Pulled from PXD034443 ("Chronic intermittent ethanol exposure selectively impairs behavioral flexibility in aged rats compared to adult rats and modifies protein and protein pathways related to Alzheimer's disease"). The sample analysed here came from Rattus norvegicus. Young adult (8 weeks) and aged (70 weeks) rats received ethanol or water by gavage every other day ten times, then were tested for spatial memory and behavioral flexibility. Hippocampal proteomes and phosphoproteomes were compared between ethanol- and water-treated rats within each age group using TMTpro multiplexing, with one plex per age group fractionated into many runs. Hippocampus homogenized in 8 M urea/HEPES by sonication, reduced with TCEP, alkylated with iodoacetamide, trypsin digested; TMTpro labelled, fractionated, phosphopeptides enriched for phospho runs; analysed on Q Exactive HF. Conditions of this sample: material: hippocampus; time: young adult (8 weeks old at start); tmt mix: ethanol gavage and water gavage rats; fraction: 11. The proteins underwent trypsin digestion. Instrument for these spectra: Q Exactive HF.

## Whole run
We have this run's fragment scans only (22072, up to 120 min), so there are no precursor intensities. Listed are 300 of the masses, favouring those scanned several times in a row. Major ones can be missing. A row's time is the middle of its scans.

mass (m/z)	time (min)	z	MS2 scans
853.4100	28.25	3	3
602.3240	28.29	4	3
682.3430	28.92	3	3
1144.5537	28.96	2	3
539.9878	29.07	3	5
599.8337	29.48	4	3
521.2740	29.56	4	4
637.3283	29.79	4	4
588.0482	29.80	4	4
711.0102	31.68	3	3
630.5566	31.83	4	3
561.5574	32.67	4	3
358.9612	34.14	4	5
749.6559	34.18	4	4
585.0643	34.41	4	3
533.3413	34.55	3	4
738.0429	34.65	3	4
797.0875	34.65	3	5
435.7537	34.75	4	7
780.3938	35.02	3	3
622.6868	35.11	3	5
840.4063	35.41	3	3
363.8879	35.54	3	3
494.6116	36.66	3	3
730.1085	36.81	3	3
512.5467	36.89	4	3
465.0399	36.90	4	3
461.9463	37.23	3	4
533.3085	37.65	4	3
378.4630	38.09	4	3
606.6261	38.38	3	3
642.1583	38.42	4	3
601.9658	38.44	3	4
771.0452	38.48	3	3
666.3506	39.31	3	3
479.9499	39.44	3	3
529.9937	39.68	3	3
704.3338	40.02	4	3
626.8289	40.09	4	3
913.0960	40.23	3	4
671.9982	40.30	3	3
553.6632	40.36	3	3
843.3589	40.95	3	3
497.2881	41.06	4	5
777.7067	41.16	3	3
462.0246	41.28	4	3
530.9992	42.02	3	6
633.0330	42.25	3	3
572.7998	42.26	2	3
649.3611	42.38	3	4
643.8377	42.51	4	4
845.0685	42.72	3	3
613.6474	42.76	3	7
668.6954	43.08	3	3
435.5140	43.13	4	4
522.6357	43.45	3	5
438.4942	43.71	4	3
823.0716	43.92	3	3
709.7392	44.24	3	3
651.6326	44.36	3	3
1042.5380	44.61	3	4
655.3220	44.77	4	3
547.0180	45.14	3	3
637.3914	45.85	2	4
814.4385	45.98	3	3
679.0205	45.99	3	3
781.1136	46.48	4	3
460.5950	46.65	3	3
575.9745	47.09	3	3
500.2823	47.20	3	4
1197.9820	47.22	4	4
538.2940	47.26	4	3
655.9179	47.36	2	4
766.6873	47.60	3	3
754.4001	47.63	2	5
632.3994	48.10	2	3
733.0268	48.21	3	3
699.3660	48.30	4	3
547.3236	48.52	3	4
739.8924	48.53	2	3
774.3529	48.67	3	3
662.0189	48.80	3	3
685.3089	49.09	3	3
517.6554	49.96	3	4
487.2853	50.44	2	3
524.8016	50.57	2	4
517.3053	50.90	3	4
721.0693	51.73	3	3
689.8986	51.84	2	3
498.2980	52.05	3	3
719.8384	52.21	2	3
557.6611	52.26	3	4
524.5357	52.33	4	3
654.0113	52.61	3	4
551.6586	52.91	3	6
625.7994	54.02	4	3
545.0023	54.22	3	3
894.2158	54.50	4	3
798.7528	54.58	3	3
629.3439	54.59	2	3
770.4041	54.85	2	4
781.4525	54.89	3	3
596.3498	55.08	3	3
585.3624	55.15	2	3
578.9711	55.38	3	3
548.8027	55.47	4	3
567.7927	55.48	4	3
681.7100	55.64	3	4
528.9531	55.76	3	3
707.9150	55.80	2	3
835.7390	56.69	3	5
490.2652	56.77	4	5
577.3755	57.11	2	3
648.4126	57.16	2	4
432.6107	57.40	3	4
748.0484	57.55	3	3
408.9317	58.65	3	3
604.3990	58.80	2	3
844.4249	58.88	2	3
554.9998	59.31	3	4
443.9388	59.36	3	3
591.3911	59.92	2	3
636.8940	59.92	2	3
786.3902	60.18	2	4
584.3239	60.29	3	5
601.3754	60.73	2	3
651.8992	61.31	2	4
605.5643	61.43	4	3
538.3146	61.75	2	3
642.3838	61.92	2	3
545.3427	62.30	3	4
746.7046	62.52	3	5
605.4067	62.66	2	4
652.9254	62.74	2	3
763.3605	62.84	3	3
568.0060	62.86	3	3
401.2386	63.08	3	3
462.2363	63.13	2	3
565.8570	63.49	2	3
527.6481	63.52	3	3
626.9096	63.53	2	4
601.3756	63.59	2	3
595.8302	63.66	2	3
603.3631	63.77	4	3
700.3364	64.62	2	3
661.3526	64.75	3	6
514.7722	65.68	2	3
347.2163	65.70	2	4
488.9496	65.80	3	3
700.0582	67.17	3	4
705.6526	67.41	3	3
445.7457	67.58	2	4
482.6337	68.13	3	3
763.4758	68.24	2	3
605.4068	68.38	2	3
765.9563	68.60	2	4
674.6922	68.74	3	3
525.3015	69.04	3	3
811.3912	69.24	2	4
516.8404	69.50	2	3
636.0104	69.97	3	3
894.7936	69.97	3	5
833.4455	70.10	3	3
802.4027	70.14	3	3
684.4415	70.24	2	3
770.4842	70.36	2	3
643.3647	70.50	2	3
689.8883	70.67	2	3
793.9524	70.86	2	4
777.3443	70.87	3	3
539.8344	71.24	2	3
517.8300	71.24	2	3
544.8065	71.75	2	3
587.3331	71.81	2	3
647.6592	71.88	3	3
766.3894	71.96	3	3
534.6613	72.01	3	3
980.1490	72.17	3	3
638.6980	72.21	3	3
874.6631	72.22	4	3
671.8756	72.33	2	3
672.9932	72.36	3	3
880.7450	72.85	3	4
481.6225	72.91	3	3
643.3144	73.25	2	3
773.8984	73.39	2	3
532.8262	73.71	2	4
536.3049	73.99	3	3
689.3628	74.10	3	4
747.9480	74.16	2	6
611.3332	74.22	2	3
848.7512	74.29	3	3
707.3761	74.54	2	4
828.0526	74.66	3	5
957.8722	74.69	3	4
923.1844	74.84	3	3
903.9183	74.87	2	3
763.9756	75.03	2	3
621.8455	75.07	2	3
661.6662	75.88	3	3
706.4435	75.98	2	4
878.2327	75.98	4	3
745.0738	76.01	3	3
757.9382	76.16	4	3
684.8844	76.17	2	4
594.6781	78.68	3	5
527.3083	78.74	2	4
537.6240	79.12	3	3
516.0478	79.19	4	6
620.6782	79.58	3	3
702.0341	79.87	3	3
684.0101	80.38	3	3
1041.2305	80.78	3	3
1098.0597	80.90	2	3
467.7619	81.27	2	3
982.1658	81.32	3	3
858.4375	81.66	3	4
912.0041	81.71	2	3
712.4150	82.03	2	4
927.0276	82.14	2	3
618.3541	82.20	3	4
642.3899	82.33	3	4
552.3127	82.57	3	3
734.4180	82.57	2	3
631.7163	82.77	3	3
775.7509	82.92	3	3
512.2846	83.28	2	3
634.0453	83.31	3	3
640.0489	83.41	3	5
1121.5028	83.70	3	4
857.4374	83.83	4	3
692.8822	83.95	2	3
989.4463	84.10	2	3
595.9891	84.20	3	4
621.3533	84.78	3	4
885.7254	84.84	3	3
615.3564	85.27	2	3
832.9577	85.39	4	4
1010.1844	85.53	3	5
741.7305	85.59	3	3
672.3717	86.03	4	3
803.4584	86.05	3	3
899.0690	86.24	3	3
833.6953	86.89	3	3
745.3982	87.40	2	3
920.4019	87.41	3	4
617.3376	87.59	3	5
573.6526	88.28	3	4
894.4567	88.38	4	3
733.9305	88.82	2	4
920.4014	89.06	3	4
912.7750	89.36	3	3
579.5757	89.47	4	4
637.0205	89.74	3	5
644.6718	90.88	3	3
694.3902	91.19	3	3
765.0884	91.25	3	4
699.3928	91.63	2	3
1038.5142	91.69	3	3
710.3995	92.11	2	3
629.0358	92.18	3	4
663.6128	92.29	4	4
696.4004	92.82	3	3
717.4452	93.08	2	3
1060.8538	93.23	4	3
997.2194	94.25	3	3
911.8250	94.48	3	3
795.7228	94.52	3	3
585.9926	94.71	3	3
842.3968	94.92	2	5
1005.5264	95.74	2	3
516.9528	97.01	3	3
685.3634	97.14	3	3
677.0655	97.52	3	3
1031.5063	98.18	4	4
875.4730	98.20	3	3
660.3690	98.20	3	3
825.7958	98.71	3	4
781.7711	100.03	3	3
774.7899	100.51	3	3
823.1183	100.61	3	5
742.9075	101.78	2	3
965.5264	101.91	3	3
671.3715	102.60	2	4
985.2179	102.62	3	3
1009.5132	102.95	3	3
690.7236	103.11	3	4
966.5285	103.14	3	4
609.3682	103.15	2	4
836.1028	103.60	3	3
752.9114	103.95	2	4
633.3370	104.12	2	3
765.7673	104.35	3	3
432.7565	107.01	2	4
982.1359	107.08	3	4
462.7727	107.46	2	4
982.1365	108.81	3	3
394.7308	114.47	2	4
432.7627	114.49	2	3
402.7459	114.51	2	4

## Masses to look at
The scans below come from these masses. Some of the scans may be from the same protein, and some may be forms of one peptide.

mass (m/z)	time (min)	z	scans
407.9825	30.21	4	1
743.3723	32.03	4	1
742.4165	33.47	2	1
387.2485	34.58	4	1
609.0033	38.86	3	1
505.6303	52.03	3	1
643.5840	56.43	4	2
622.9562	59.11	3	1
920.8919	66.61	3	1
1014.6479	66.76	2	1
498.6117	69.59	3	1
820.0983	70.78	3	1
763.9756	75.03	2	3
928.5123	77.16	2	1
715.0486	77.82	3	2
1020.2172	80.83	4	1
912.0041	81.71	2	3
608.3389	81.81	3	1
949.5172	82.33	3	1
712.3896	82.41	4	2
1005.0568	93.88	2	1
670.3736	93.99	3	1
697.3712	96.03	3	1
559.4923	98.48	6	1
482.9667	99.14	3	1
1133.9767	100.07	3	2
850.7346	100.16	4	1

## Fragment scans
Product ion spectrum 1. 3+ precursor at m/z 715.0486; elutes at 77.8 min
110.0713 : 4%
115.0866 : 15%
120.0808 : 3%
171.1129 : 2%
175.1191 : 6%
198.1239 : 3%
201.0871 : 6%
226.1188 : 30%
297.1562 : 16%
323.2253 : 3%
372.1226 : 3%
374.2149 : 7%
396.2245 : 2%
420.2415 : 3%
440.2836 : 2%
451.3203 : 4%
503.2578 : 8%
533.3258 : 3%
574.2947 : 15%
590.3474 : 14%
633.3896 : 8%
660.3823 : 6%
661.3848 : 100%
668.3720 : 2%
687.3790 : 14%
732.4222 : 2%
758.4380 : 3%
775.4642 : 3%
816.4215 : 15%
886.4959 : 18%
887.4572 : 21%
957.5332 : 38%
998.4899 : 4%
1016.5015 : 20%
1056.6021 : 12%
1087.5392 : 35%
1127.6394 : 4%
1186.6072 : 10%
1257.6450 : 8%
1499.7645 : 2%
Candidates:
1. (tmtpro)-DLGAPQAVAEAELAEAQR, confident, 99%
Fragment ions:
* 175.1191 = y1
* 374.2149 = y3
* 503.2578 = y4
* 574.2947 = y5
* 687.3790 = y6
* 816.4215 = y7
* 887.4572 = y8
* 1016.5015 = y9
* 1087.5392 = y10
* 1186.6072 = y11
* 1257.6450 = y12
* 420.2415 = b1
* 533.3258 = b2
* 590.3474 = b3
* 661.3848 = b4
* 758.4380 = b5
* 886.4959 = b6
* 957.5332 = b7
* 1056.6021 = b8
* 1127.6394 = b9
* 998.4899 = y9-H2O
* 633.3896 = a4
* 171.1129 = int LG
* 198.1239 = int PQ-CO
* 201.0871 = int AE
* 226.1188 = int PQ
* 297.1562 = int APQ
* 396.2245 = int PQAV

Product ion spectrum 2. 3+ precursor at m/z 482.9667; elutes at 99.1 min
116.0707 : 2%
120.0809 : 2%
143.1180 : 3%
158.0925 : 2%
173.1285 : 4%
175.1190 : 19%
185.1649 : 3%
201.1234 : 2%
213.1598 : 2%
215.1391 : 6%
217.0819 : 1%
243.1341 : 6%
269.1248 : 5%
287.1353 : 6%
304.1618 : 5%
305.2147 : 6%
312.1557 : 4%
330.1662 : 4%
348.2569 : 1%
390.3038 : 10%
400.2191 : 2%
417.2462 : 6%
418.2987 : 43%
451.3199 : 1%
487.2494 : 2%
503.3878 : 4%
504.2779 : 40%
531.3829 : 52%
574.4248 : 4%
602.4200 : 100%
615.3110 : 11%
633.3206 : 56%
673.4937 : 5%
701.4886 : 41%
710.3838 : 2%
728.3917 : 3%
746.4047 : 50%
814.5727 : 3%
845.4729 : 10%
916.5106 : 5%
Candidates:
1. (tmtpro)-LIAVLESIER, confident, 99%
Fragment ions:
* 175.1190 = y1
* 304.1618 = y2
* 417.2462 = y3
* 504.2779 = y4
* 633.3206 = y5
* 746.4047 = y6
* 845.4729 = y7
* 916.5106 = y8
* 418.2987 = b1
* 531.3829 = b2
* 602.4200 = b3
* 701.4886 = b4
* 814.5727 = b5
* 158.0925 = y1-NH3
* 287.1353 = y2-NH3
* 400.2191 = y3-NH3
* 487.2494 = y4-NH3
* 615.3110 = y5-H2O
* 728.3917 = y6-H2O
* 390.3038 = a1
* 503.3878 = a2
* 574.4248 = a3
* 673.4937 = a4
* 173.1285 = int SI-CO
* 185.1649 = int VL-CO
* 201.1234 = int SI
* 213.1598 = int VL
* 215.1391 = int LE-CO
* 217.0819 = int ES
* 243.1341 = int LE
* 312.1557 = int LES-H2O
* 330.1662 = int LES
* 305.2147 = cleaved tag

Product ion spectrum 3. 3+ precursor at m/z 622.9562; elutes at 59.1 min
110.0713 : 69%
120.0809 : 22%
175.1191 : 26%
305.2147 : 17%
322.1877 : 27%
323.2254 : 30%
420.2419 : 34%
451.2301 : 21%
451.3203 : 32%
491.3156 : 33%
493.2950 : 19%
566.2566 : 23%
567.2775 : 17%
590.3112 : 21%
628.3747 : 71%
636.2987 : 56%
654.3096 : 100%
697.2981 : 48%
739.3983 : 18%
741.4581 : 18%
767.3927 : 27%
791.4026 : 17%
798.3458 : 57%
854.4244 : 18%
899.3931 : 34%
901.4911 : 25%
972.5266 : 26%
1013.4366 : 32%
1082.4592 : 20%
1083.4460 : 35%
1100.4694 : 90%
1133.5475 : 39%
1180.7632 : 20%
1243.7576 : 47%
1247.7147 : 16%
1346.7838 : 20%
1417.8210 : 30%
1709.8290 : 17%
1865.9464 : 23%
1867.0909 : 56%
Candidates:
1. (tmtpro)-DM(ox)SISNTTMDEFR, confident, 99%
Fragment ions:
* 175.1191 = y1
* 322.1877 = y2
* 451.2301 = y3
* 566.2566 = y4
* 697.2981 = y5
* 798.3458 = y6
* 899.3931 = y7
* 1013.4366 = y8
* 1100.4694 = y9
* 420.2419 = b1
* 567.2775 = b2
* 654.3096 = b3
* 767.3927 = b4
* 854.4244 = b5
* 1082.4592 = y9-H2O
* 1083.4460 = y9-NH3
* 590.3112 = b3-CH4SO
* 636.2987 = b3-H2O
* 739.3983 = a4
* 120.0809 = imm. F
* 305.2147 = cleaved tag

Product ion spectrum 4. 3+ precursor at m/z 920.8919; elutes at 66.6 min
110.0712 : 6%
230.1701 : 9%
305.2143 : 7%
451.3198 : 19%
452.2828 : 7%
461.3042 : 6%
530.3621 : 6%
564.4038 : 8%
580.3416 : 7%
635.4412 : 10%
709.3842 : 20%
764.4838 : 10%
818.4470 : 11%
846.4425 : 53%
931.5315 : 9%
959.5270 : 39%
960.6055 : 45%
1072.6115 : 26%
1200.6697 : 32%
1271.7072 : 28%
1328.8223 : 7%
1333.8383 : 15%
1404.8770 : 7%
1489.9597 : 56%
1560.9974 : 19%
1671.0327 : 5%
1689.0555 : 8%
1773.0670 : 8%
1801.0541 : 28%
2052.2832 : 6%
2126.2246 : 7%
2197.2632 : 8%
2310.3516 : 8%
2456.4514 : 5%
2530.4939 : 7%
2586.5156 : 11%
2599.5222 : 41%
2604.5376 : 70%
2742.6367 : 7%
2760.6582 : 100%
Candidates:
1. (tmtpro)-FQEHIIQAPK(tmtpro)PVEAIK(tmtpro), confident, 99%
Fragment ions:
* 451.3198 = y1
* 564.4038 = y2
* 635.4412 = y3
* 764.4838 = y4
* 960.6055 = y6
* 1489.9597 = y8
* 1560.9974 = y9
* 1689.0555 = y10
* 2052.2832 = y13
* 452.2828 = b1
* 580.3416 = b2
* 709.3842 = b3
* 846.4425 = b4
* 959.5270 = b5
* 1072.6115 = b6
* 1200.6697 = b7
* 1271.7072 = b8
* 1801.0541 = b10
* 2126.2246 = b13
* 2197.2632 = b14
* 2310.3516 = b15
* 1671.0327 = y10-H2O
* 818.4470 = a4
* 931.5315 = a5
* 1773.0670 = a10
* 2760.6582 = precursor
* 530.3621 = int PK(tmtpro)
* 110.0712 = imm. H
* 305.2143 = cleaved tag

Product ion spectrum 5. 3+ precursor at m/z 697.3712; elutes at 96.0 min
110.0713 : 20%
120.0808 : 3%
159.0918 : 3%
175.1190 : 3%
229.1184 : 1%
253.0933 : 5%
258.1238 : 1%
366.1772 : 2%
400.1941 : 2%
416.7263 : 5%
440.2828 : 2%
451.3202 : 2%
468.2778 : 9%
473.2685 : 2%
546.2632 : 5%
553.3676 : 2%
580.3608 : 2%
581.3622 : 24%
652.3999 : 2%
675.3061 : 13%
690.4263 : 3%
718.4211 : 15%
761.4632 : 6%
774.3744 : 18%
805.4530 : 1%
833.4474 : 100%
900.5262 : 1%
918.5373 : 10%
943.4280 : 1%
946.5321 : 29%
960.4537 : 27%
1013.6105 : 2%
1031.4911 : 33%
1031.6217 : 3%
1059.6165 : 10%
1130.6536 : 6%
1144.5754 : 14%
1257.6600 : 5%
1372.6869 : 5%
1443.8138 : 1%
Candidates:
1. (tmtpro)-YLHDLLAWVEENQR, confident, 99%
Fragment ions:
* 175.1190 = y1
* 546.2632 = y4
* 675.3061 = y5
* 774.3744 = y6
* 960.4537 = y7
* 1031.4911 = y8
* 1144.5754 = y9
* 1257.6600 = y10
* 1372.6869 = y11
* 468.2778 = b1
* 581.3622 = b2
* 718.4211 = b3
* 833.4474 = b4
* 946.5321 = b5
* 1059.6165 = b6
* 1130.6536 = b7
* 400.1941 = y3-NH3
* 943.4280 = y7-NH3
* 440.2828 = a1
* 553.3676 = a2
* 690.4263 = a3
* 805.4530 = a4
* 918.5373 = a5
* 1031.6217 = a6
* 229.1184 = int DL
* 253.0933 = int HD
* 258.1238 = int AW
* 366.1772 = int LHD
* 110.0713 = imm. H
* 159.0918 = imm. W

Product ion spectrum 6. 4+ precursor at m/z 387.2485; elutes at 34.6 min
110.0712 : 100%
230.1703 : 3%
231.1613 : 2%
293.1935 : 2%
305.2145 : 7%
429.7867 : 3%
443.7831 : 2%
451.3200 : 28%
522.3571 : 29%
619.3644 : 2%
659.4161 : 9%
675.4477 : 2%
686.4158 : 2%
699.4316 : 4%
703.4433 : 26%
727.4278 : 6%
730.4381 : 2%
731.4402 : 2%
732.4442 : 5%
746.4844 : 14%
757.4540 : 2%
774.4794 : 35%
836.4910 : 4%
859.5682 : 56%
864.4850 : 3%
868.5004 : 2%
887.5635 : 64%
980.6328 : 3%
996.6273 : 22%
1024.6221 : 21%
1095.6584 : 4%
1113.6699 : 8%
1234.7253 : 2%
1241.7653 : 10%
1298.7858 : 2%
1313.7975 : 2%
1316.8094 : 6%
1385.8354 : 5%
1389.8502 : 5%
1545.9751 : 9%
Candidates:
1. (tmtpro)-RIEALHAK(tmtpro), confident, 99%
Fragment ions:
* 451.3200 = y1
* 522.3571 = y2
* 659.4161 = y3
* 231.1613 = b1++
* 703.4433 = b3
* 774.4794 = b4
* 887.5635 = b5
* 1024.6221 = b6
* 1095.6584 = b7
* 686.4158 = b3-NH3
* 757.4540 = b4-NH3
* 675.4477 = a3
* 746.4844 = a4
* 859.5682 = a5
* 996.6273 = a6
* 1545.9751 = precursor
* 110.0712 = imm. H
* 305.2145 = cleaved tag

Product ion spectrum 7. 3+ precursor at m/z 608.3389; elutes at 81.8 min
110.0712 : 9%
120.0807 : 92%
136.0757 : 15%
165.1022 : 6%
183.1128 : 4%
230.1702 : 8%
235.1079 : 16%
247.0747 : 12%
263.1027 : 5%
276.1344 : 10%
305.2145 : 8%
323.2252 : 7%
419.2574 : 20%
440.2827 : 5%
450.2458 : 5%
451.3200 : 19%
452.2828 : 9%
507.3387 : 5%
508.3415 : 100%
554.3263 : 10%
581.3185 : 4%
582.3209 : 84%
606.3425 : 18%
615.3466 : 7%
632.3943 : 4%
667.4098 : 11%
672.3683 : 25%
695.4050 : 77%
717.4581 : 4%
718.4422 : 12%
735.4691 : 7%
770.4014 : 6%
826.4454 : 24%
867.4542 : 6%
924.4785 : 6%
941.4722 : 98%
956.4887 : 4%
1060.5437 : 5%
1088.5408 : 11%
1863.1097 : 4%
Candidates:
1. (tmtpro)-NYIMDFQVGK(tmtpro), confident, 99%
Fragment ions:
* 451.3200 = y1
* 508.3415 = y2
* 735.4691 = y4
* 419.2574 = b1
* 582.3209 = b2
* 695.4050 = b3
* 826.4454 = b4
* 941.4722 = b5
* 1088.5408 = b6
* 717.4581 = y4-H2O
* 718.4422 = y4-NH3
* 554.3263 = a2
* 667.4098 = a3
* 1060.5437 = a6
* 235.1079 = int DF-CO
* 247.0747 = int MD
* 263.1027 = int DF
* 276.1344 = int FQ
* 120.0807 = imm. F
* 136.0757 = imm. Y
* 305.2145 = cleaved tag

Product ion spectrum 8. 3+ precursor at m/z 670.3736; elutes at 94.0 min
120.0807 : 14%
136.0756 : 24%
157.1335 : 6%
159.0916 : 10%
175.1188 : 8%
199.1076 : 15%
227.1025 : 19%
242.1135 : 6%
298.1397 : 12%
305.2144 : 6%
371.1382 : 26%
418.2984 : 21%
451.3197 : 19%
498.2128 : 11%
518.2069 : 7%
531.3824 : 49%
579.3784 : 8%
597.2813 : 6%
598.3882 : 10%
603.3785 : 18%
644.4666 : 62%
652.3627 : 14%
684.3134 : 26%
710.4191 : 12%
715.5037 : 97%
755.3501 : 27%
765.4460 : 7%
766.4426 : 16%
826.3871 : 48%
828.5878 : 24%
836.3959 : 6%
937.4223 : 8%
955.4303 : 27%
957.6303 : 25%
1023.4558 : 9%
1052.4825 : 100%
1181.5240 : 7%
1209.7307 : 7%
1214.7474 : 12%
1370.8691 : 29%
Candidates:
1. (tmtpro)-LLIALEPEAASVYC(cam)R, confident, 99%
Fragment ions:
* 175.1188 = y1
* 498.2128 = y3
* 597.2813 = y4
* 684.3134 = y5
* 755.3501 = y6
* 826.3871 = y7
* 955.4303 = y8
* 1052.4825 = y9
* 1181.5240 = y10
* 418.2984 = b1
* 531.3824 = b2
* 644.4666 = b3
* 715.5037 = b4
* 828.5878 = b5
* 957.6303 = b6
* 937.4223 = y8-H2O
* 199.1076 = int EP-CO
* 227.1025 = int EP
* 298.1397 = int PEA
* 136.0756 = imm. Y
* 305.2144 = cleaved tag

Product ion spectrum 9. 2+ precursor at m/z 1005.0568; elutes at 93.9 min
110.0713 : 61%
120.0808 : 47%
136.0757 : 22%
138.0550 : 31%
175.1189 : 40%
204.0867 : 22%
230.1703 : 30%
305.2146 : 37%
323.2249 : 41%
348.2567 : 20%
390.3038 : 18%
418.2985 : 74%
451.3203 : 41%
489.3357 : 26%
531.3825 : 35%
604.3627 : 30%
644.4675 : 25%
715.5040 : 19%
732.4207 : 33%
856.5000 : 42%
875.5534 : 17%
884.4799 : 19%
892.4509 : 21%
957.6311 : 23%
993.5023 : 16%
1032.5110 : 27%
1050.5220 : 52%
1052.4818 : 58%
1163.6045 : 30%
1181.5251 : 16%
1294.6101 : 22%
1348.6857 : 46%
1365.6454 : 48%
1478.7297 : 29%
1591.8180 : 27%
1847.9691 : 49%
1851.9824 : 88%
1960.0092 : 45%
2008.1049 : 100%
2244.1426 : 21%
Same neutral mass as scan 8, at another charge and at about the same time. Recurring here: scan 8's b1, b2, b3, b4, b6, y1, y9 and y10.
Candidates:
1. (tmtpro)-LLIALEPEAASVYC(cam)R, confident, 99%
Fragment ions:
* 175.1189 = y1
* 1052.4818 = y9
* 1181.5251 = y10
* 1294.6101 = y11
* 1365.6454 = y12
* 1478.7297 = y13
* 1591.8180 = y14
* 418.2985 = b1
* 531.3825 = b2
* 644.4675 = b3
* 715.5040 = b4
* 957.6311 = b6
* 390.3038 = a1
* 136.0757 = imm. Y
* 305.2146 = cleaved tag

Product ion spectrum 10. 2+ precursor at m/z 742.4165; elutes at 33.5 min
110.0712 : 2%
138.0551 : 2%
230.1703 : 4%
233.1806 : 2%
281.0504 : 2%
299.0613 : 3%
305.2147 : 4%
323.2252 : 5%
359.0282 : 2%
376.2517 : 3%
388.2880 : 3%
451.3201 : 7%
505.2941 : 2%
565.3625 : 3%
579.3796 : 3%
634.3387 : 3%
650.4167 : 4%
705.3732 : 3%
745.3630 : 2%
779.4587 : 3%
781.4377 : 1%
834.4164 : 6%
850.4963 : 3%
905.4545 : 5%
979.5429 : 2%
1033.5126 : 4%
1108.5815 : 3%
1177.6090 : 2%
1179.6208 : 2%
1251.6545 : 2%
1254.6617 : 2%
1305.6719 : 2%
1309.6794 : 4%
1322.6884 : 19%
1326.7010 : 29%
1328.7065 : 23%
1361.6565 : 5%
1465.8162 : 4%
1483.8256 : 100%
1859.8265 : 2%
Candidates:
1. (tmtpro)-AEEAEAQK(tmtpro), confident, 99%
Fragment ions:
* 451.3201 = y1
* 579.3796 = y2
* 650.4167 = y3
* 779.4587 = y4
* 850.4963 = y5
* 979.5429 = y6
* 1108.5815 = y7
* 376.2517 = b1
* 505.2941 = b2
* 634.3387 = b3
* 705.3732 = b4
* 834.4164 = b5
* 905.4545 = b6
* 1033.5126 = b7
* 1483.8256 = precursor
* 305.2147 = cleaved tag

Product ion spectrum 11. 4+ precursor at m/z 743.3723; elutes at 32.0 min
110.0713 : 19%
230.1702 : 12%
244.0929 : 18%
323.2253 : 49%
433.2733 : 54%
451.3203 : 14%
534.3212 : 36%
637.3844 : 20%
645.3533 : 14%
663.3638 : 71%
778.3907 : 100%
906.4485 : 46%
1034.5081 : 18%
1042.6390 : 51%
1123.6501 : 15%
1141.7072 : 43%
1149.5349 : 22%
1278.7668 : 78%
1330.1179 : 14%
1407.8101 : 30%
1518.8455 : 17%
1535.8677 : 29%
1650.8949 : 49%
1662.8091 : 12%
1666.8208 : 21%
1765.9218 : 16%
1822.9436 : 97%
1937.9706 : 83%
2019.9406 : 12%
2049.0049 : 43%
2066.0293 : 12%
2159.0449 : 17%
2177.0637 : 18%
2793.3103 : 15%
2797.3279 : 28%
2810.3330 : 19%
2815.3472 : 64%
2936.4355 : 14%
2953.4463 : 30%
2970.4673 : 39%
Candidates: no confident match

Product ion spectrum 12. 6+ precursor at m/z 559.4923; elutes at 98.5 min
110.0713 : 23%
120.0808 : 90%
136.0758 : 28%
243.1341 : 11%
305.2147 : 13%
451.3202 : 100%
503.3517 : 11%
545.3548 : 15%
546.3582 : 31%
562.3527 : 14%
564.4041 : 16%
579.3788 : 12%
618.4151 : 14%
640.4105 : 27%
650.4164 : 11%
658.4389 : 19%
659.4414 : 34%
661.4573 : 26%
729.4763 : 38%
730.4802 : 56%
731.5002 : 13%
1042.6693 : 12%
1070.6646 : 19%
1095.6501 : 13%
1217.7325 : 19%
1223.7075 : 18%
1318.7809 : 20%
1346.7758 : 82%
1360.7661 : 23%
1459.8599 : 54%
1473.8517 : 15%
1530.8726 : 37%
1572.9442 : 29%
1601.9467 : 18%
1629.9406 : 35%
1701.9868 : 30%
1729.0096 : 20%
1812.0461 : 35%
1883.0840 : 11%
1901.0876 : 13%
Candidates:
1. (tmtpro)-GIIRPGTAFELLEAQAATGYVIDPIK(tmtpro), probable, 90%
Fragment ions:
* 451.3202 = y1
* 564.4041 = y2
* 661.4573 = y3
* 1070.6646 = b8
* 1217.7325 = b9
* 1346.7758 = b10
* 1459.8599 = b11
* 1572.9442 = b12
* 1701.9868 = b13
* 1901.0876 = b15
* 1883.0840 = b15-H2O
* 1042.6693 = a8
* 1318.7809 = a10
* 243.1341 = int EL
* 120.0808 = imm. F
* 136.0758 = imm. Y
* 305.2147 = cleaved tag

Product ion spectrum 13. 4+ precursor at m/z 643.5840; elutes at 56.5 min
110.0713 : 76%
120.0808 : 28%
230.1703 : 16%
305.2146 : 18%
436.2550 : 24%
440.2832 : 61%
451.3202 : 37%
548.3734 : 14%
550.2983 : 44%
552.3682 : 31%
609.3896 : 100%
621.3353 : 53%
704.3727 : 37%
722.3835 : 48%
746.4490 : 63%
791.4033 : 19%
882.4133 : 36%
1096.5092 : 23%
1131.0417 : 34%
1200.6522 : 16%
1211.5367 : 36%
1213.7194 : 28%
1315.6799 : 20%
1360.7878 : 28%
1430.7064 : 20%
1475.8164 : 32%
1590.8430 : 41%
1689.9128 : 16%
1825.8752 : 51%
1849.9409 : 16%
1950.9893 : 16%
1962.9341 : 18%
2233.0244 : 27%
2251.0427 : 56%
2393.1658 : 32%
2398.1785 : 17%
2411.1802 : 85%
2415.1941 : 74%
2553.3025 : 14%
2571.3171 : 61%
Candidates: unassigned

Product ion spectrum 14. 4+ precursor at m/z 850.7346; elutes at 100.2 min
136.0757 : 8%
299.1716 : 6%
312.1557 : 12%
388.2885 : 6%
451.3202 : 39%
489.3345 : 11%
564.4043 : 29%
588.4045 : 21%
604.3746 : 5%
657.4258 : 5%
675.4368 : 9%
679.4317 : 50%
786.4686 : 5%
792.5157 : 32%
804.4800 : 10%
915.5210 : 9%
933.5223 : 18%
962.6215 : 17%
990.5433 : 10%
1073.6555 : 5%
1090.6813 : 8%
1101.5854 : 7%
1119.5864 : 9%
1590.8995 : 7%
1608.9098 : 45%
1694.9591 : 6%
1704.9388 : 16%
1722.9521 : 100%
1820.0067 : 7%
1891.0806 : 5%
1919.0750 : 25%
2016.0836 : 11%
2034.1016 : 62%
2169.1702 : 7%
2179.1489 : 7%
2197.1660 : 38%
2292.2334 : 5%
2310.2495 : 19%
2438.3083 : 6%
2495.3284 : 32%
Candidates:
1. (tmtpro)-ALVSEEGEGK(tmtpro)NPVDYIQGLLDLK(tmtpro), confident, 99%
Fragment ions:
* 451.3202 = y1
* 564.4043 = y2
* 679.4317 = y3
* 792.5157 = y4
* 962.6215 = y6
* 1090.6813 = y7
* 489.3345 = b2
* 588.4045 = b3
* 675.4368 = b4
* 804.4800 = b5
* 933.5223 = b6
* 990.5433 = b7
* 1119.5864 = b8
* 1608.9098 = b10
* 1722.9521 = b11
* 1820.0067 = b12
* 1919.0750 = b13
* 2034.1016 = b14
* 2197.1660 = b15
* 2310.2495 = b16
* 2438.3083 = b17
* 2495.3284 = b18
* 1073.6555 = y7-NH3
* 657.4258 = b4-H2O
* 786.4686 = b5-H2O
* 1101.5854 = b8-H2O
* 1590.8995 = b10-H2O
* 1704.9388 = b11-H2O
* 2016.0836 = b14-H2O
* 2179.1489 = b15-H2O
* 2292.2334 = b16-H2O
* 1694.9591 = a11
* 1891.0806 = a13
* 2169.1702 = a15
* 299.1716 = int IQG
* 312.1557 = int PVD
* 604.3746 = int GK(tmtpro)N
* 136.0757 = imm. Y

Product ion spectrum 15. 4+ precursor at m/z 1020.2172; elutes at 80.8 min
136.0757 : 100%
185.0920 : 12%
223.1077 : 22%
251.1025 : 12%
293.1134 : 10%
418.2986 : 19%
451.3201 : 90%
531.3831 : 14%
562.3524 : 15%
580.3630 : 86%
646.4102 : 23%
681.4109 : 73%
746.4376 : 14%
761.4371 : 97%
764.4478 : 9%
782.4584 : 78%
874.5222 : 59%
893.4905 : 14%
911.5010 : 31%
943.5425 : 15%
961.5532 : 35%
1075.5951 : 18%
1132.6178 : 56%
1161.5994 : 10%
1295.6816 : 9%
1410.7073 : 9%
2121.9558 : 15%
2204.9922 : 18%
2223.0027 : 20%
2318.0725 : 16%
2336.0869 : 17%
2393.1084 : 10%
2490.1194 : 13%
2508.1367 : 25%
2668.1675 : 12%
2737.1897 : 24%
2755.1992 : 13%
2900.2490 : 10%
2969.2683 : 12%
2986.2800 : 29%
Candidates: no peptide assigned

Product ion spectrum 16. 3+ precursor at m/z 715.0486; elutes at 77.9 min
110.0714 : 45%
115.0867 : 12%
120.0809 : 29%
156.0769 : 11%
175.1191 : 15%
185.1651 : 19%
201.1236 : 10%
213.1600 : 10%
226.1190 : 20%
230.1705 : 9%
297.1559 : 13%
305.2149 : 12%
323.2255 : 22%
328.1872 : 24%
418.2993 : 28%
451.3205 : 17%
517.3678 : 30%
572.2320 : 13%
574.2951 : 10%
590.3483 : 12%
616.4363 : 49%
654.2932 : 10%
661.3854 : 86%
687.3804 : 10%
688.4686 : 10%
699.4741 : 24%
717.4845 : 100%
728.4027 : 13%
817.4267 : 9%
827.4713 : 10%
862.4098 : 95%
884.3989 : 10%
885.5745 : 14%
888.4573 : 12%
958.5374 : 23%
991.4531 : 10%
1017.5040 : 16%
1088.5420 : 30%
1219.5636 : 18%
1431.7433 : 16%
Same precursor as scan 1 and at about the same time. Shared peaks include that scan's b3, b4, y1, y5 and y6.
Candidates:
1. (tmtpro)-DLGAPQAVAEAELAEAQR, probable, 90%
Fragment ions:
* 175.1191 = y1
* 574.2951 = y5
* 687.3804 = y6
* 590.3483 = b3
* 661.3854 = b4
* 305.2149 = cleaved tag

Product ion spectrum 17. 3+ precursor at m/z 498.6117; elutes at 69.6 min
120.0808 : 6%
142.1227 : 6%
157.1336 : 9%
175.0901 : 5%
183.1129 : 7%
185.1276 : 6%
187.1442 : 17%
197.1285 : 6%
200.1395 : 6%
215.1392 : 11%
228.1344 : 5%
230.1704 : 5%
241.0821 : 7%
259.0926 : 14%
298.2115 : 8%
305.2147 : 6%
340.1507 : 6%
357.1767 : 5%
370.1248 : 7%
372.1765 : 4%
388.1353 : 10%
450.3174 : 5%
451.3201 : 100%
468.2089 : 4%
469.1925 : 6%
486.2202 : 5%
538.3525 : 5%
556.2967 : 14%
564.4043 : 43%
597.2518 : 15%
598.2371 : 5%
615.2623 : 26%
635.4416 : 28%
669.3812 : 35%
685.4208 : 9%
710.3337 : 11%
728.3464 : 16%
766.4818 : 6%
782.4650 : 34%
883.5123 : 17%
Candidates:
1. QVEEEIMALK(tmtpro), confident, 99%
Fragment ions:
* 451.3201 = y1
* 564.4043 = y2
* 635.4416 = y3
* 766.4818 = y4
* 228.1344 = b2
* 357.1767 = b3
* 486.2202 = b4
* 615.2623 = b5
* 728.3464 = b6
* 340.1507 = b3-NH3
* 468.2089 = b4-H2O
* 469.1925 = b4-NH3
* 597.2518 = b5-H2O
* 598.2371 = b5-NH3
* 710.3337 = b6-H2O
* 200.1395 = a2
* 157.1336 = int AL-CO
* 185.1276 = int AL
* 241.0821 = int EE-H2O
* 259.0926 = int EE
* 370.1248 = int EEE-H2O
* 372.1765 = int EEI
* 388.1353 = int EEE
* 305.2147 = cleaved tag

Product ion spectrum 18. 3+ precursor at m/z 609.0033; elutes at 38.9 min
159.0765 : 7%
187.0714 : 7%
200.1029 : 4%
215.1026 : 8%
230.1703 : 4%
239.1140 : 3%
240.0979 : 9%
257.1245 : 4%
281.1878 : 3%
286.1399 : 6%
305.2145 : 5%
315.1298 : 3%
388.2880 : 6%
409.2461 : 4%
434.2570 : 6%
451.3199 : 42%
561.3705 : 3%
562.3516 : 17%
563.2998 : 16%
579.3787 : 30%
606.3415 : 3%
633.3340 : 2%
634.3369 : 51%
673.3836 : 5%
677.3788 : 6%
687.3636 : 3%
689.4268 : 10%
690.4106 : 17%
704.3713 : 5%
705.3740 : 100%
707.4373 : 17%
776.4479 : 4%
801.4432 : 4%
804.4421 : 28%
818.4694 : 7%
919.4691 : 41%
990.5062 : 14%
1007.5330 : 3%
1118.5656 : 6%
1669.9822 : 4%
Candidates:
1. (tmtpro)-EEAAVDAQQQK(tmtpro), confident, 99%
Fragment ions:
* 451.3199 = y1
* 579.3787 = y2
* 707.4373 = y3
* 434.2570 = b1
* 563.2998 = b2
* 634.3369 = b3
* 705.3740 = b4
* 804.4421 = b5
* 919.4691 = b6
* 990.5062 = b7
* 1118.5656 = b8
* 561.3705 = y2-H2O
* 562.3516 = y2-NH3
* 689.4268 = y3-H2O
* 690.4106 = y3-NH3
* 818.4694 = y4-NH3
* 687.3636 = b4-H2O
* 606.3415 = a3
* 677.3788 = a4
* 776.4479 = a5
* 159.0765 = int DA-CO
* 187.0714 = int DA
* 200.1029 = int AQ
* 215.1026 = int VD
* 257.1245 = int QQ
* 286.1399 = int AVD
* 315.1298 = int DAQ
* 305.2145 = cleaved tag

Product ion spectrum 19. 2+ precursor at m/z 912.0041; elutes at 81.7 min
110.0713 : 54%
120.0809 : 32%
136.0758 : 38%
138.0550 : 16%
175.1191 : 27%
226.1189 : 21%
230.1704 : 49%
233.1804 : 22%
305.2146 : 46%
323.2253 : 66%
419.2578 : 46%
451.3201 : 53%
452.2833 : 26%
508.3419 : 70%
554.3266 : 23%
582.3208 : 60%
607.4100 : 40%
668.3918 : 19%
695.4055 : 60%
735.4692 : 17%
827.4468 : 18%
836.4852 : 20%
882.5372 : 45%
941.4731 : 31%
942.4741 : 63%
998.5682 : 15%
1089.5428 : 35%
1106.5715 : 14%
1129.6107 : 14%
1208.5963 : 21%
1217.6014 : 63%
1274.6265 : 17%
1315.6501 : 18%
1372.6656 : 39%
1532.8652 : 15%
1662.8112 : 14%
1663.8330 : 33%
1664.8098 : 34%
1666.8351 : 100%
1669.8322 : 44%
The same neutral mass as scan 7, in a different charge state and at about the same time. The peaks in common include scan 7's b1, b2, b3, b5, y1, y2 and y4.
Candidates:
1. (tmtpro)-NYIMDFQVGK(tmtpro), confident, 99%
Fragment ions:
* 451.3201 = y1
* 508.3419 = y2
* 607.4100 = y3
* 735.4692 = y4
* 882.5372 = y5
* 419.2578 = b1
* 582.3208 = b2
* 695.4055 = b3
* 941.4731 = b5
* 554.3266 = a2
* 120.0809 = imm. F
* 136.0758 = imm. Y
* 305.2146 = cleaved tag

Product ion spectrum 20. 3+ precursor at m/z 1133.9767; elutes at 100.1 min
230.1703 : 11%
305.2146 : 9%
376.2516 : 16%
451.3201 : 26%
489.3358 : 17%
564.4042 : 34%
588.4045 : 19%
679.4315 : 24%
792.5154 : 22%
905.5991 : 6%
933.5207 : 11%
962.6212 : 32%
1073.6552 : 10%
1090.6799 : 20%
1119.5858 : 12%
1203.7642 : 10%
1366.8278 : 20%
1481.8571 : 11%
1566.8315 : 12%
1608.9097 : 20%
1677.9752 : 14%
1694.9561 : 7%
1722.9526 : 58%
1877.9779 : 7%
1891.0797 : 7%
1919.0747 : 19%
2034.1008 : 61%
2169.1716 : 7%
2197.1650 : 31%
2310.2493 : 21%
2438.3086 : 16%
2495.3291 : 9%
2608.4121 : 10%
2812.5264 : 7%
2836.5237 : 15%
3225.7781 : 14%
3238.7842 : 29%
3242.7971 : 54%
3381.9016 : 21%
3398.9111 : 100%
The same neutral mass as scan 14, in a different charge state and at about the same time. Shared peaks include that scan's b17, b18, y1, y2, y3, y4, y6 and y7.
Candidates:
1. (tmtpro)-ALVSEEGEGK(tmtpro)NPVDYIQGLLDLK(tmtpro), confident, 99%
Fragment ions:
* 451.3201 = y1
* 564.4042 = y2
* 679.4315 = y3
* 792.5154 = y4
* 905.5991 = y5
* 962.6212 = y6
* 1090.6799 = y7
* 1203.7642 = y8
* 1366.8278 = y9
* 1481.8571 = y10
* 1677.9752 = y12
* 2812.5264 = y20
* 376.2516 = b1
* 489.3358 = b2
* 588.4045 = b3
* 933.5207 = b6
* 1119.5858 = b8
* 1608.9097 = b10
* 1722.9526 = b11
* 1919.0747 = b13
* 2034.1008 = b14
* 2197.1650 = b15
* 2310.2493 = b16
* 2438.3086 = b17
* 2495.3291 = b18
* 2608.4121 = b19
* 2836.5237 = b21
* 1073.6552 = y7-NH3
* 1694.9561 = a11
* 1891.0797 = a13
* 2169.1716 = a15
* 305.2146 = cleaved tag

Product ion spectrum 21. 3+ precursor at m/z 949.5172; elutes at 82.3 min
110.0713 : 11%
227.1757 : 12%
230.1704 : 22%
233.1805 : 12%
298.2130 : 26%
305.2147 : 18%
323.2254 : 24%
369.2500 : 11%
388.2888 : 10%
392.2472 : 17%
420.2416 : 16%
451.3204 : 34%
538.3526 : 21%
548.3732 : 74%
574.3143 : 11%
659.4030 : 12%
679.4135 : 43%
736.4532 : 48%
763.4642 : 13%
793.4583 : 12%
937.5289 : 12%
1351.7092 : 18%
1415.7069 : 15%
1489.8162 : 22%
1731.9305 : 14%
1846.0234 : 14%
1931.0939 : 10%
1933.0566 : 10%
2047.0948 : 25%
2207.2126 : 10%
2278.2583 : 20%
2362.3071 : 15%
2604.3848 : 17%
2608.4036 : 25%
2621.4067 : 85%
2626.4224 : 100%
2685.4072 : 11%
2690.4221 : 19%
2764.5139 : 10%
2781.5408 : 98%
Candidates:
1. (tmtpro)-DM(ox)AAFNERPIIFALSNPTSK(tmtpro), probable, 90%
Fragment ions:
* 451.3204 = y1
* 538.3526 = y2
* 736.4532 = y4
* 937.5289 = y6
* 420.2416 = b1
* 574.3143 = b3-CH4SO
* 1846.0234 = b14-CH4SO
* 1933.0566 = b15-CH4SO
* 2047.0948 = b16-CH4SO
* 392.2472 = a1
* 305.2147 = cleaved tag

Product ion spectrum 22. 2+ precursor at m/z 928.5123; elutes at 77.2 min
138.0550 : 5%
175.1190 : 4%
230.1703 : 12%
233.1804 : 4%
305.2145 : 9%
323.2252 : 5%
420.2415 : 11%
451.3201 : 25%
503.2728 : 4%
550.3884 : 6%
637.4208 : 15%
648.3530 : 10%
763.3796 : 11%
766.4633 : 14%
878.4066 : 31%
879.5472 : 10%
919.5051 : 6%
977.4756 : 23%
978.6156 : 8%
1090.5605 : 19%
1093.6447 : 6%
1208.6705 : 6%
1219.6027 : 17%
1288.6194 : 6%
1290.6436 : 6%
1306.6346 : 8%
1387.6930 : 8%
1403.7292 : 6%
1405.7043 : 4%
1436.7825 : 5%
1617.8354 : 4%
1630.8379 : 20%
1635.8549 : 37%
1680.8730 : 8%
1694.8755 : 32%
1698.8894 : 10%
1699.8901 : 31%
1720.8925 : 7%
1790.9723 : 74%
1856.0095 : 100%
Candidates:
1. (tmtpro)-DLDDDVIESVK(tmtpro), confident, 99%
Fragment ions:
* 451.3201 = y1
* 550.3884 = y2
* 637.4208 = y3
* 766.4633 = y4
* 879.5472 = y5
* 978.6156 = y6
* 1093.6447 = y7
* 1208.6705 = y8
* 1436.7825 = y10
* 420.2415 = b1
* 648.3530 = b3
* 763.3796 = b4
* 878.4066 = b5
* 977.4756 = b6
* 1090.5605 = b7
* 1219.6027 = b8
* 1306.6346 = b9
* 1405.7043 = b10
* 1288.6194 = b9-H2O
* 1387.6930 = b10-H2O
* 919.5051 = precursor-H2O++
* 1856.0095 = precursor
* 305.2145 = cleaved tag

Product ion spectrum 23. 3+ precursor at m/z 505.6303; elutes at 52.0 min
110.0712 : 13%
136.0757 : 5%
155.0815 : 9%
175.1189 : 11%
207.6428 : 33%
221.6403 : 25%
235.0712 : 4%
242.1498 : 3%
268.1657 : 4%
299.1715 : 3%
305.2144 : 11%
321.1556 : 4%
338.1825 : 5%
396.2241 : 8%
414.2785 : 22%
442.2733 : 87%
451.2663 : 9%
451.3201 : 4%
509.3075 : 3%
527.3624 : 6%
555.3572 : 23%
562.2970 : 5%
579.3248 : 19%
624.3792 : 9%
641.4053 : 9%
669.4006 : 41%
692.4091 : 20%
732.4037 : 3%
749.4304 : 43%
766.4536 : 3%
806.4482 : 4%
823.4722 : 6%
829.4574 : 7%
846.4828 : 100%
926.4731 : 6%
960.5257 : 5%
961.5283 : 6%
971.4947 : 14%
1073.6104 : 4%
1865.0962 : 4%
Candidates:
1. (tmtpro)-HLNPGLQLYR, confident, 99%
Fragment ions:
* 175.1189 = y1
* 338.1825 = y2
* 451.2663 = y3
* 579.3248 = y4
* 692.4091 = y5
* 749.4304 = y6
* 846.4828 = y7
* 960.5257 = y8
* 1073.6104 = y9
* 442.2733 = b1
* 221.6403 = b1++
* 555.3572 = b2
* 669.4006 = b3
* 766.4536 = b4
* 823.4722 = b5
* 321.1556 = y2-NH3
* 562.2970 = y4-NH3
* 732.4037 = y6-NH3
* 829.4574 = y7-NH3
* 806.4482 = b5-NH3
* 414.2785 = a1
* 527.3624 = a2
* 641.4053 = a3
* 155.0815 = int PG
* 242.1498 = int LQ
* 268.1657 = int PGL
* 299.1715 = int GLQ
* 396.2241 = int PGLQ
* 509.3075 = int PGLQL
* 110.0712 = imm. H
* 136.0757 = imm. Y
* 305.2144 = cleaved tag

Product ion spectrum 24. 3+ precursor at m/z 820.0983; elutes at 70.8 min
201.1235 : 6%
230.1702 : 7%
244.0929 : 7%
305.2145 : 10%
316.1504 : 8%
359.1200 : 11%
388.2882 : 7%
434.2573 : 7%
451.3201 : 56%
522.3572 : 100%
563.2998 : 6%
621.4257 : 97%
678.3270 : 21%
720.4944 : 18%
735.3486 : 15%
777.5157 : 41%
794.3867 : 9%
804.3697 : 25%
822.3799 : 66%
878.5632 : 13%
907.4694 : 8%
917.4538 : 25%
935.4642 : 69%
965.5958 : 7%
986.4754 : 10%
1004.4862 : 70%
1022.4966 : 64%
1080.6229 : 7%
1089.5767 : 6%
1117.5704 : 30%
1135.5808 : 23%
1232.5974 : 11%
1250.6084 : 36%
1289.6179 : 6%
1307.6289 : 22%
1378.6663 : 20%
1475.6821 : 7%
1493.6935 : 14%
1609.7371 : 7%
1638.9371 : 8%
Candidates:
1. (tmtpro)-EEDGSLSLDGADSTGVVAK(tmtpro), confident, 99%
Fragment ions:
* 451.3201 = y1
* 522.3572 = y2
* 621.4257 = y3
* 720.4944 = y4
* 777.5157 = y5
* 878.5632 = y6
* 965.5958 = y7
* 1080.6229 = y8
* 434.2573 = b1
* 563.2998 = b2
* 678.3270 = b3
* 735.3486 = b4
* 822.3799 = b5
* 935.4642 = b6
* 1022.4966 = b7
* 1135.5808 = b8
* 1250.6084 = b9
* 1307.6289 = b10
* 1378.6663 = b11
* 1493.6935 = b12
* 804.3697 = b5-H2O
* 917.4538 = b6-H2O
* 1004.4862 = b7-H2O
* 1117.5704 = b8-H2O
* 1232.5974 = b9-H2O
* 1289.6179 = b10-H2O
* 1475.6821 = b12-H2O
* 794.3867 = a5
* 907.4694 = a6
* 201.1235 = int SL
* 244.0929 = int DGA
* 316.1504 = int SLD
* 359.1200 = int DGAD
* 305.2145 = cleaved tag

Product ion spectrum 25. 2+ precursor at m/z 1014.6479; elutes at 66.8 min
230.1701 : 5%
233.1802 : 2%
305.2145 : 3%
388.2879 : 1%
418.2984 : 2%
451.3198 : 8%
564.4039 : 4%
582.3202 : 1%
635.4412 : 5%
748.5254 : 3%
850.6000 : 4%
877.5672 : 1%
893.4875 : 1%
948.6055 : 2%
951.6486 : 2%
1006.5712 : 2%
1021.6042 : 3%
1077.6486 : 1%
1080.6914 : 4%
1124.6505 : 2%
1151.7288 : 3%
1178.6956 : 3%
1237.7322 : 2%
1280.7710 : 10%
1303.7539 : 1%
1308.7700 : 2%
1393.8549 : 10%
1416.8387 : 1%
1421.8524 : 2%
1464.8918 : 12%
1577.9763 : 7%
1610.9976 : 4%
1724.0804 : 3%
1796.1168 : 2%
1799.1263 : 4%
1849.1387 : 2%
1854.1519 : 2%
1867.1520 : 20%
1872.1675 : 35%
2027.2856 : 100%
Candidates:
1. (tmtpro)-LK(tmtpro)TEAEIALK(tmtpro), confident, 99%
Fragment ions:
* 451.3198 = y1
* 564.4039 = y2
* 635.4412 = y3
* 748.5254 = y4
* 877.5672 = y5
* 948.6055 = y6
* 1077.6486 = y7
* 1178.6956 = y8
* 1610.9976 = y9
* 418.2984 = b1
* 850.6000 = b2
* 951.6486 = b3
* 1080.6914 = b4
* 1151.7288 = b5
* 1280.7710 = b6
* 1393.8549 = b7
* 1464.8918 = b8
* 1577.9763 = b9
* 305.2145 = cleaved tag

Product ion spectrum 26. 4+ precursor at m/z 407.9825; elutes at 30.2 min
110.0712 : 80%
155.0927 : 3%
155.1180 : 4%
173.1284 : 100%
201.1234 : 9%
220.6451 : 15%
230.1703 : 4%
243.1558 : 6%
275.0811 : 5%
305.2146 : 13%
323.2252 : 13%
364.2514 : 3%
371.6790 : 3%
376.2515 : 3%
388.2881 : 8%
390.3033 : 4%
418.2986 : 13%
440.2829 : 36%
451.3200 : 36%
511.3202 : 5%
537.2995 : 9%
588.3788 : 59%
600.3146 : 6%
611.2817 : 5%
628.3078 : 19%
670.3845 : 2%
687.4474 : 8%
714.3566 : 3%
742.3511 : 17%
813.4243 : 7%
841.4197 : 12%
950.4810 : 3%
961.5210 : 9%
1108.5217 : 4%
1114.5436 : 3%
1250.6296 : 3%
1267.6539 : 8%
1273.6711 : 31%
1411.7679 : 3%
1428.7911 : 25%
Candidates:
1. (tmtpro)-TVYC(cam)NVHK(tmtpro), confident, 98%
Fragment ions:
* 451.3200 = y1
* 588.3788 = y2
* 687.4474 = y3
* 961.5210 = y5
* 110.0712 = imm. H
* 305.2146 = cleaved tag

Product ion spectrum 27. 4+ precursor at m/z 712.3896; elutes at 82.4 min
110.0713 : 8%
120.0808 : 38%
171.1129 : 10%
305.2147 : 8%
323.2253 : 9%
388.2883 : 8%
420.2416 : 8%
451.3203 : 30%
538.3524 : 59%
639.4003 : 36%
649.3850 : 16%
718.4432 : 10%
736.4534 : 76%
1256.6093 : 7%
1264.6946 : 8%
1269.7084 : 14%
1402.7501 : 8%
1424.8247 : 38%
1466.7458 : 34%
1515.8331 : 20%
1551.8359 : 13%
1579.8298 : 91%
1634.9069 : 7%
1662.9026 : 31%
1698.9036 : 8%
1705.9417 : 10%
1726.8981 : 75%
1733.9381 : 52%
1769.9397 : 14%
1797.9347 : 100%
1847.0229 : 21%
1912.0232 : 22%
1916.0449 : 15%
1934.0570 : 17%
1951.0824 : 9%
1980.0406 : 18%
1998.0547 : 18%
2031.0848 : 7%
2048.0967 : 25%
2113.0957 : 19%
The same neutral mass as scan 21, at another charge and at about the same time. The peaks in common include that scan's b1, y1, y2 and y4.
Candidates:
1. (tmtpro)-DM(ox)AAFNERPIIFALSNPTSK(tmtpro), probable, 90%
Fragment ions:
* 451.3203 = y1
* 538.3524 = y2
* 639.4003 = y3
* 736.4534 = y4
* 420.2416 = b1
* 718.4432 = y4-H2O
* 1980.0406 = b15-NH3
* 120.0808 = imm. F
* 305.2147 = cleaved tag

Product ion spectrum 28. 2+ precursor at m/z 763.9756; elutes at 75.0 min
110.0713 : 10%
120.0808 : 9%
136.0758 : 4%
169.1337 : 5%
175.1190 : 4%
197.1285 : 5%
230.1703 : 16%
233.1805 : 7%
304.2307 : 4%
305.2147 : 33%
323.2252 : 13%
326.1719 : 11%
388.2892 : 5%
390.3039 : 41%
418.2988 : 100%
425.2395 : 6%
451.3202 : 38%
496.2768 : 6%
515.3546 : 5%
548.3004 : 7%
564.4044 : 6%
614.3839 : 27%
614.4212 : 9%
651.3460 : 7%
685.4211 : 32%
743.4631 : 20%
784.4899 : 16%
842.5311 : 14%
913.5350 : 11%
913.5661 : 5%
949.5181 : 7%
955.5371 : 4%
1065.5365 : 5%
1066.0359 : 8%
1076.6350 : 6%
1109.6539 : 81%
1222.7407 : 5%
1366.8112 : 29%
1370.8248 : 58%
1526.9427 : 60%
Candidates:
1. (tmtpro)-LPVEVAYK(tmtpro), confident, 99%
Fragment ions:
* 451.3202 = y1
* 614.3839 = y2
* 685.4211 = y3
* 784.4899 = y4
* 913.5350 = y5
* 1109.6539 = y7
* 418.2988 = b1
* 515.3546 = b2
* 614.4212 = b3
* 743.4631 = b4
* 842.5311 = b5
* 913.5661 = b6
* 1076.6350 = b7
* 390.3039 = a1
* 1526.9427 = precursor
* 169.1337 = int PV-CO
* 197.1285 = int PV
* 326.1719 = int PVE
* 425.2395 = int PVEV
* 496.2768 = int PVEVA
* 136.0758 = imm. Y
* 305.2147 = cleaved tag

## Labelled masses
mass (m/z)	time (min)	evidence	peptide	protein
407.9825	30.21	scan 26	(tmtpro)-TVYC(cam)NVHK(tmtpro)	Trim28
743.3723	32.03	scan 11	unassigned	-
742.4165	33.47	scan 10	(tmtpro)-AEEAEAQK(tmtpro)	Plec
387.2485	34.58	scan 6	(tmtpro)-RIEALHAK(tmtpro)	Chmp7
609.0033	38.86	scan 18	(tmtpro)-EEAAVDAQQQK(tmtpro)	Plec
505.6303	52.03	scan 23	(tmtpro)-HLNPGLQLYR	Acap2
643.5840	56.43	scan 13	unassigned	-
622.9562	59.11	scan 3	(tmtpro)-DM(ox)SISNTTMDEFR	Cul3
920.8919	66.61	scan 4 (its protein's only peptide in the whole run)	(tmtpro)-FQEHIIQAPK(tmtpro)PVEAIK(tmtpro)	Chordc1 (rests on one peptide)
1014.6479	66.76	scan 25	(tmtpro)-LK(tmtpro)TEAEIALK(tmtpro)	Plec
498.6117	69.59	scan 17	QVEEEIMALK(tmtpro)	Plec
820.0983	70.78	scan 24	(tmtpro)-EEDGSLSLDGADSTGVVAK(tmtpro)	Trim28
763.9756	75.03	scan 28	(tmtpro)-LPVEVAYK(tmtpro)	Plec
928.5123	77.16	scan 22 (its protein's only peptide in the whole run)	(tmtpro)-DLDDDVIESVK(tmtpro)	Slc6a15 (rests on one peptide)
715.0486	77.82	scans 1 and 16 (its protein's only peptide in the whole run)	(tmtpro)-DLGAPQAVAEAELAEAQR	Lama5 (rests on one peptide)
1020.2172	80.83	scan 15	unassigned	-
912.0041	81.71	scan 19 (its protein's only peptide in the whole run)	(tmtpro)-NYIMDFQVGK(tmtpro)	Rbp1 (rests on one peptide)
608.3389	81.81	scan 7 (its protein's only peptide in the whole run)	(tmtpro)-NYIMDFQVGK(tmtpro)	Rbp1 (rests on one peptide)
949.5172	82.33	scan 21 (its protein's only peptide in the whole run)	(tmtpro)-DM(ox)AAFNERPIIFALSNPTSK(tmtpro)	Me1 (rests on one peptide)
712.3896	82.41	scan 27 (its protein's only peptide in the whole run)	(tmtpro)-DM(ox)AAFNERPIIFALSNPTSK(tmtpro)	Me1 (rests on one peptide)
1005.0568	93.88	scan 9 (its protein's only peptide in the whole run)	(tmtpro)-LLIALEPEAASVYC(cam)R	Hspa12b (rests on one peptide)
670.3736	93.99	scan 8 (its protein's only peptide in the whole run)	(tmtpro)-LLIALEPEAASVYC(cam)R	Hspa12b (rests on one peptide)
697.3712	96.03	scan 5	(tmtpro)-YLHDLLAWVEENQR	Plec
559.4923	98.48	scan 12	(tmtpro)-GIIRPGTAFELLEAQAATGYVIDPIK(tmtpro)	Plec
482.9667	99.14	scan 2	(tmtpro)-LIAVLESIER	Hectd1
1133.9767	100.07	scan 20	(tmtpro)-ALVSEEGEGK(tmtpro)NPVDYIQGLLDLK(tmtpro)	Cul3
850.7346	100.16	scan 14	(tmtpro)-ALVSEEGEGK(tmtpro)NPVDYIQGLLDLK(tmtpro)	Cul3

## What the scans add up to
- Scans 3, 14 and 20: 2 peptides of Cullin-3 (Cul3, B5DF89). These scans cover residues 327-349 and 476-488 of its 768 residues.
- Scans 5, 10, 12, 17, 18, 25 and 28: 7 peptides of Plectin (Plec, P30427). These scans cover residues 664-677, 1545-1555, 1622-1629, 1988-1997, 2062-2071, 4096-4121 and 4201-4208 of its 4687 residues.
- Scans 24 and 26: 2 peptides of Transcription intermediary factor 1-beta (Trim28, O08629). These scans cover residues 208-215 and 678-696 of its 835 residues.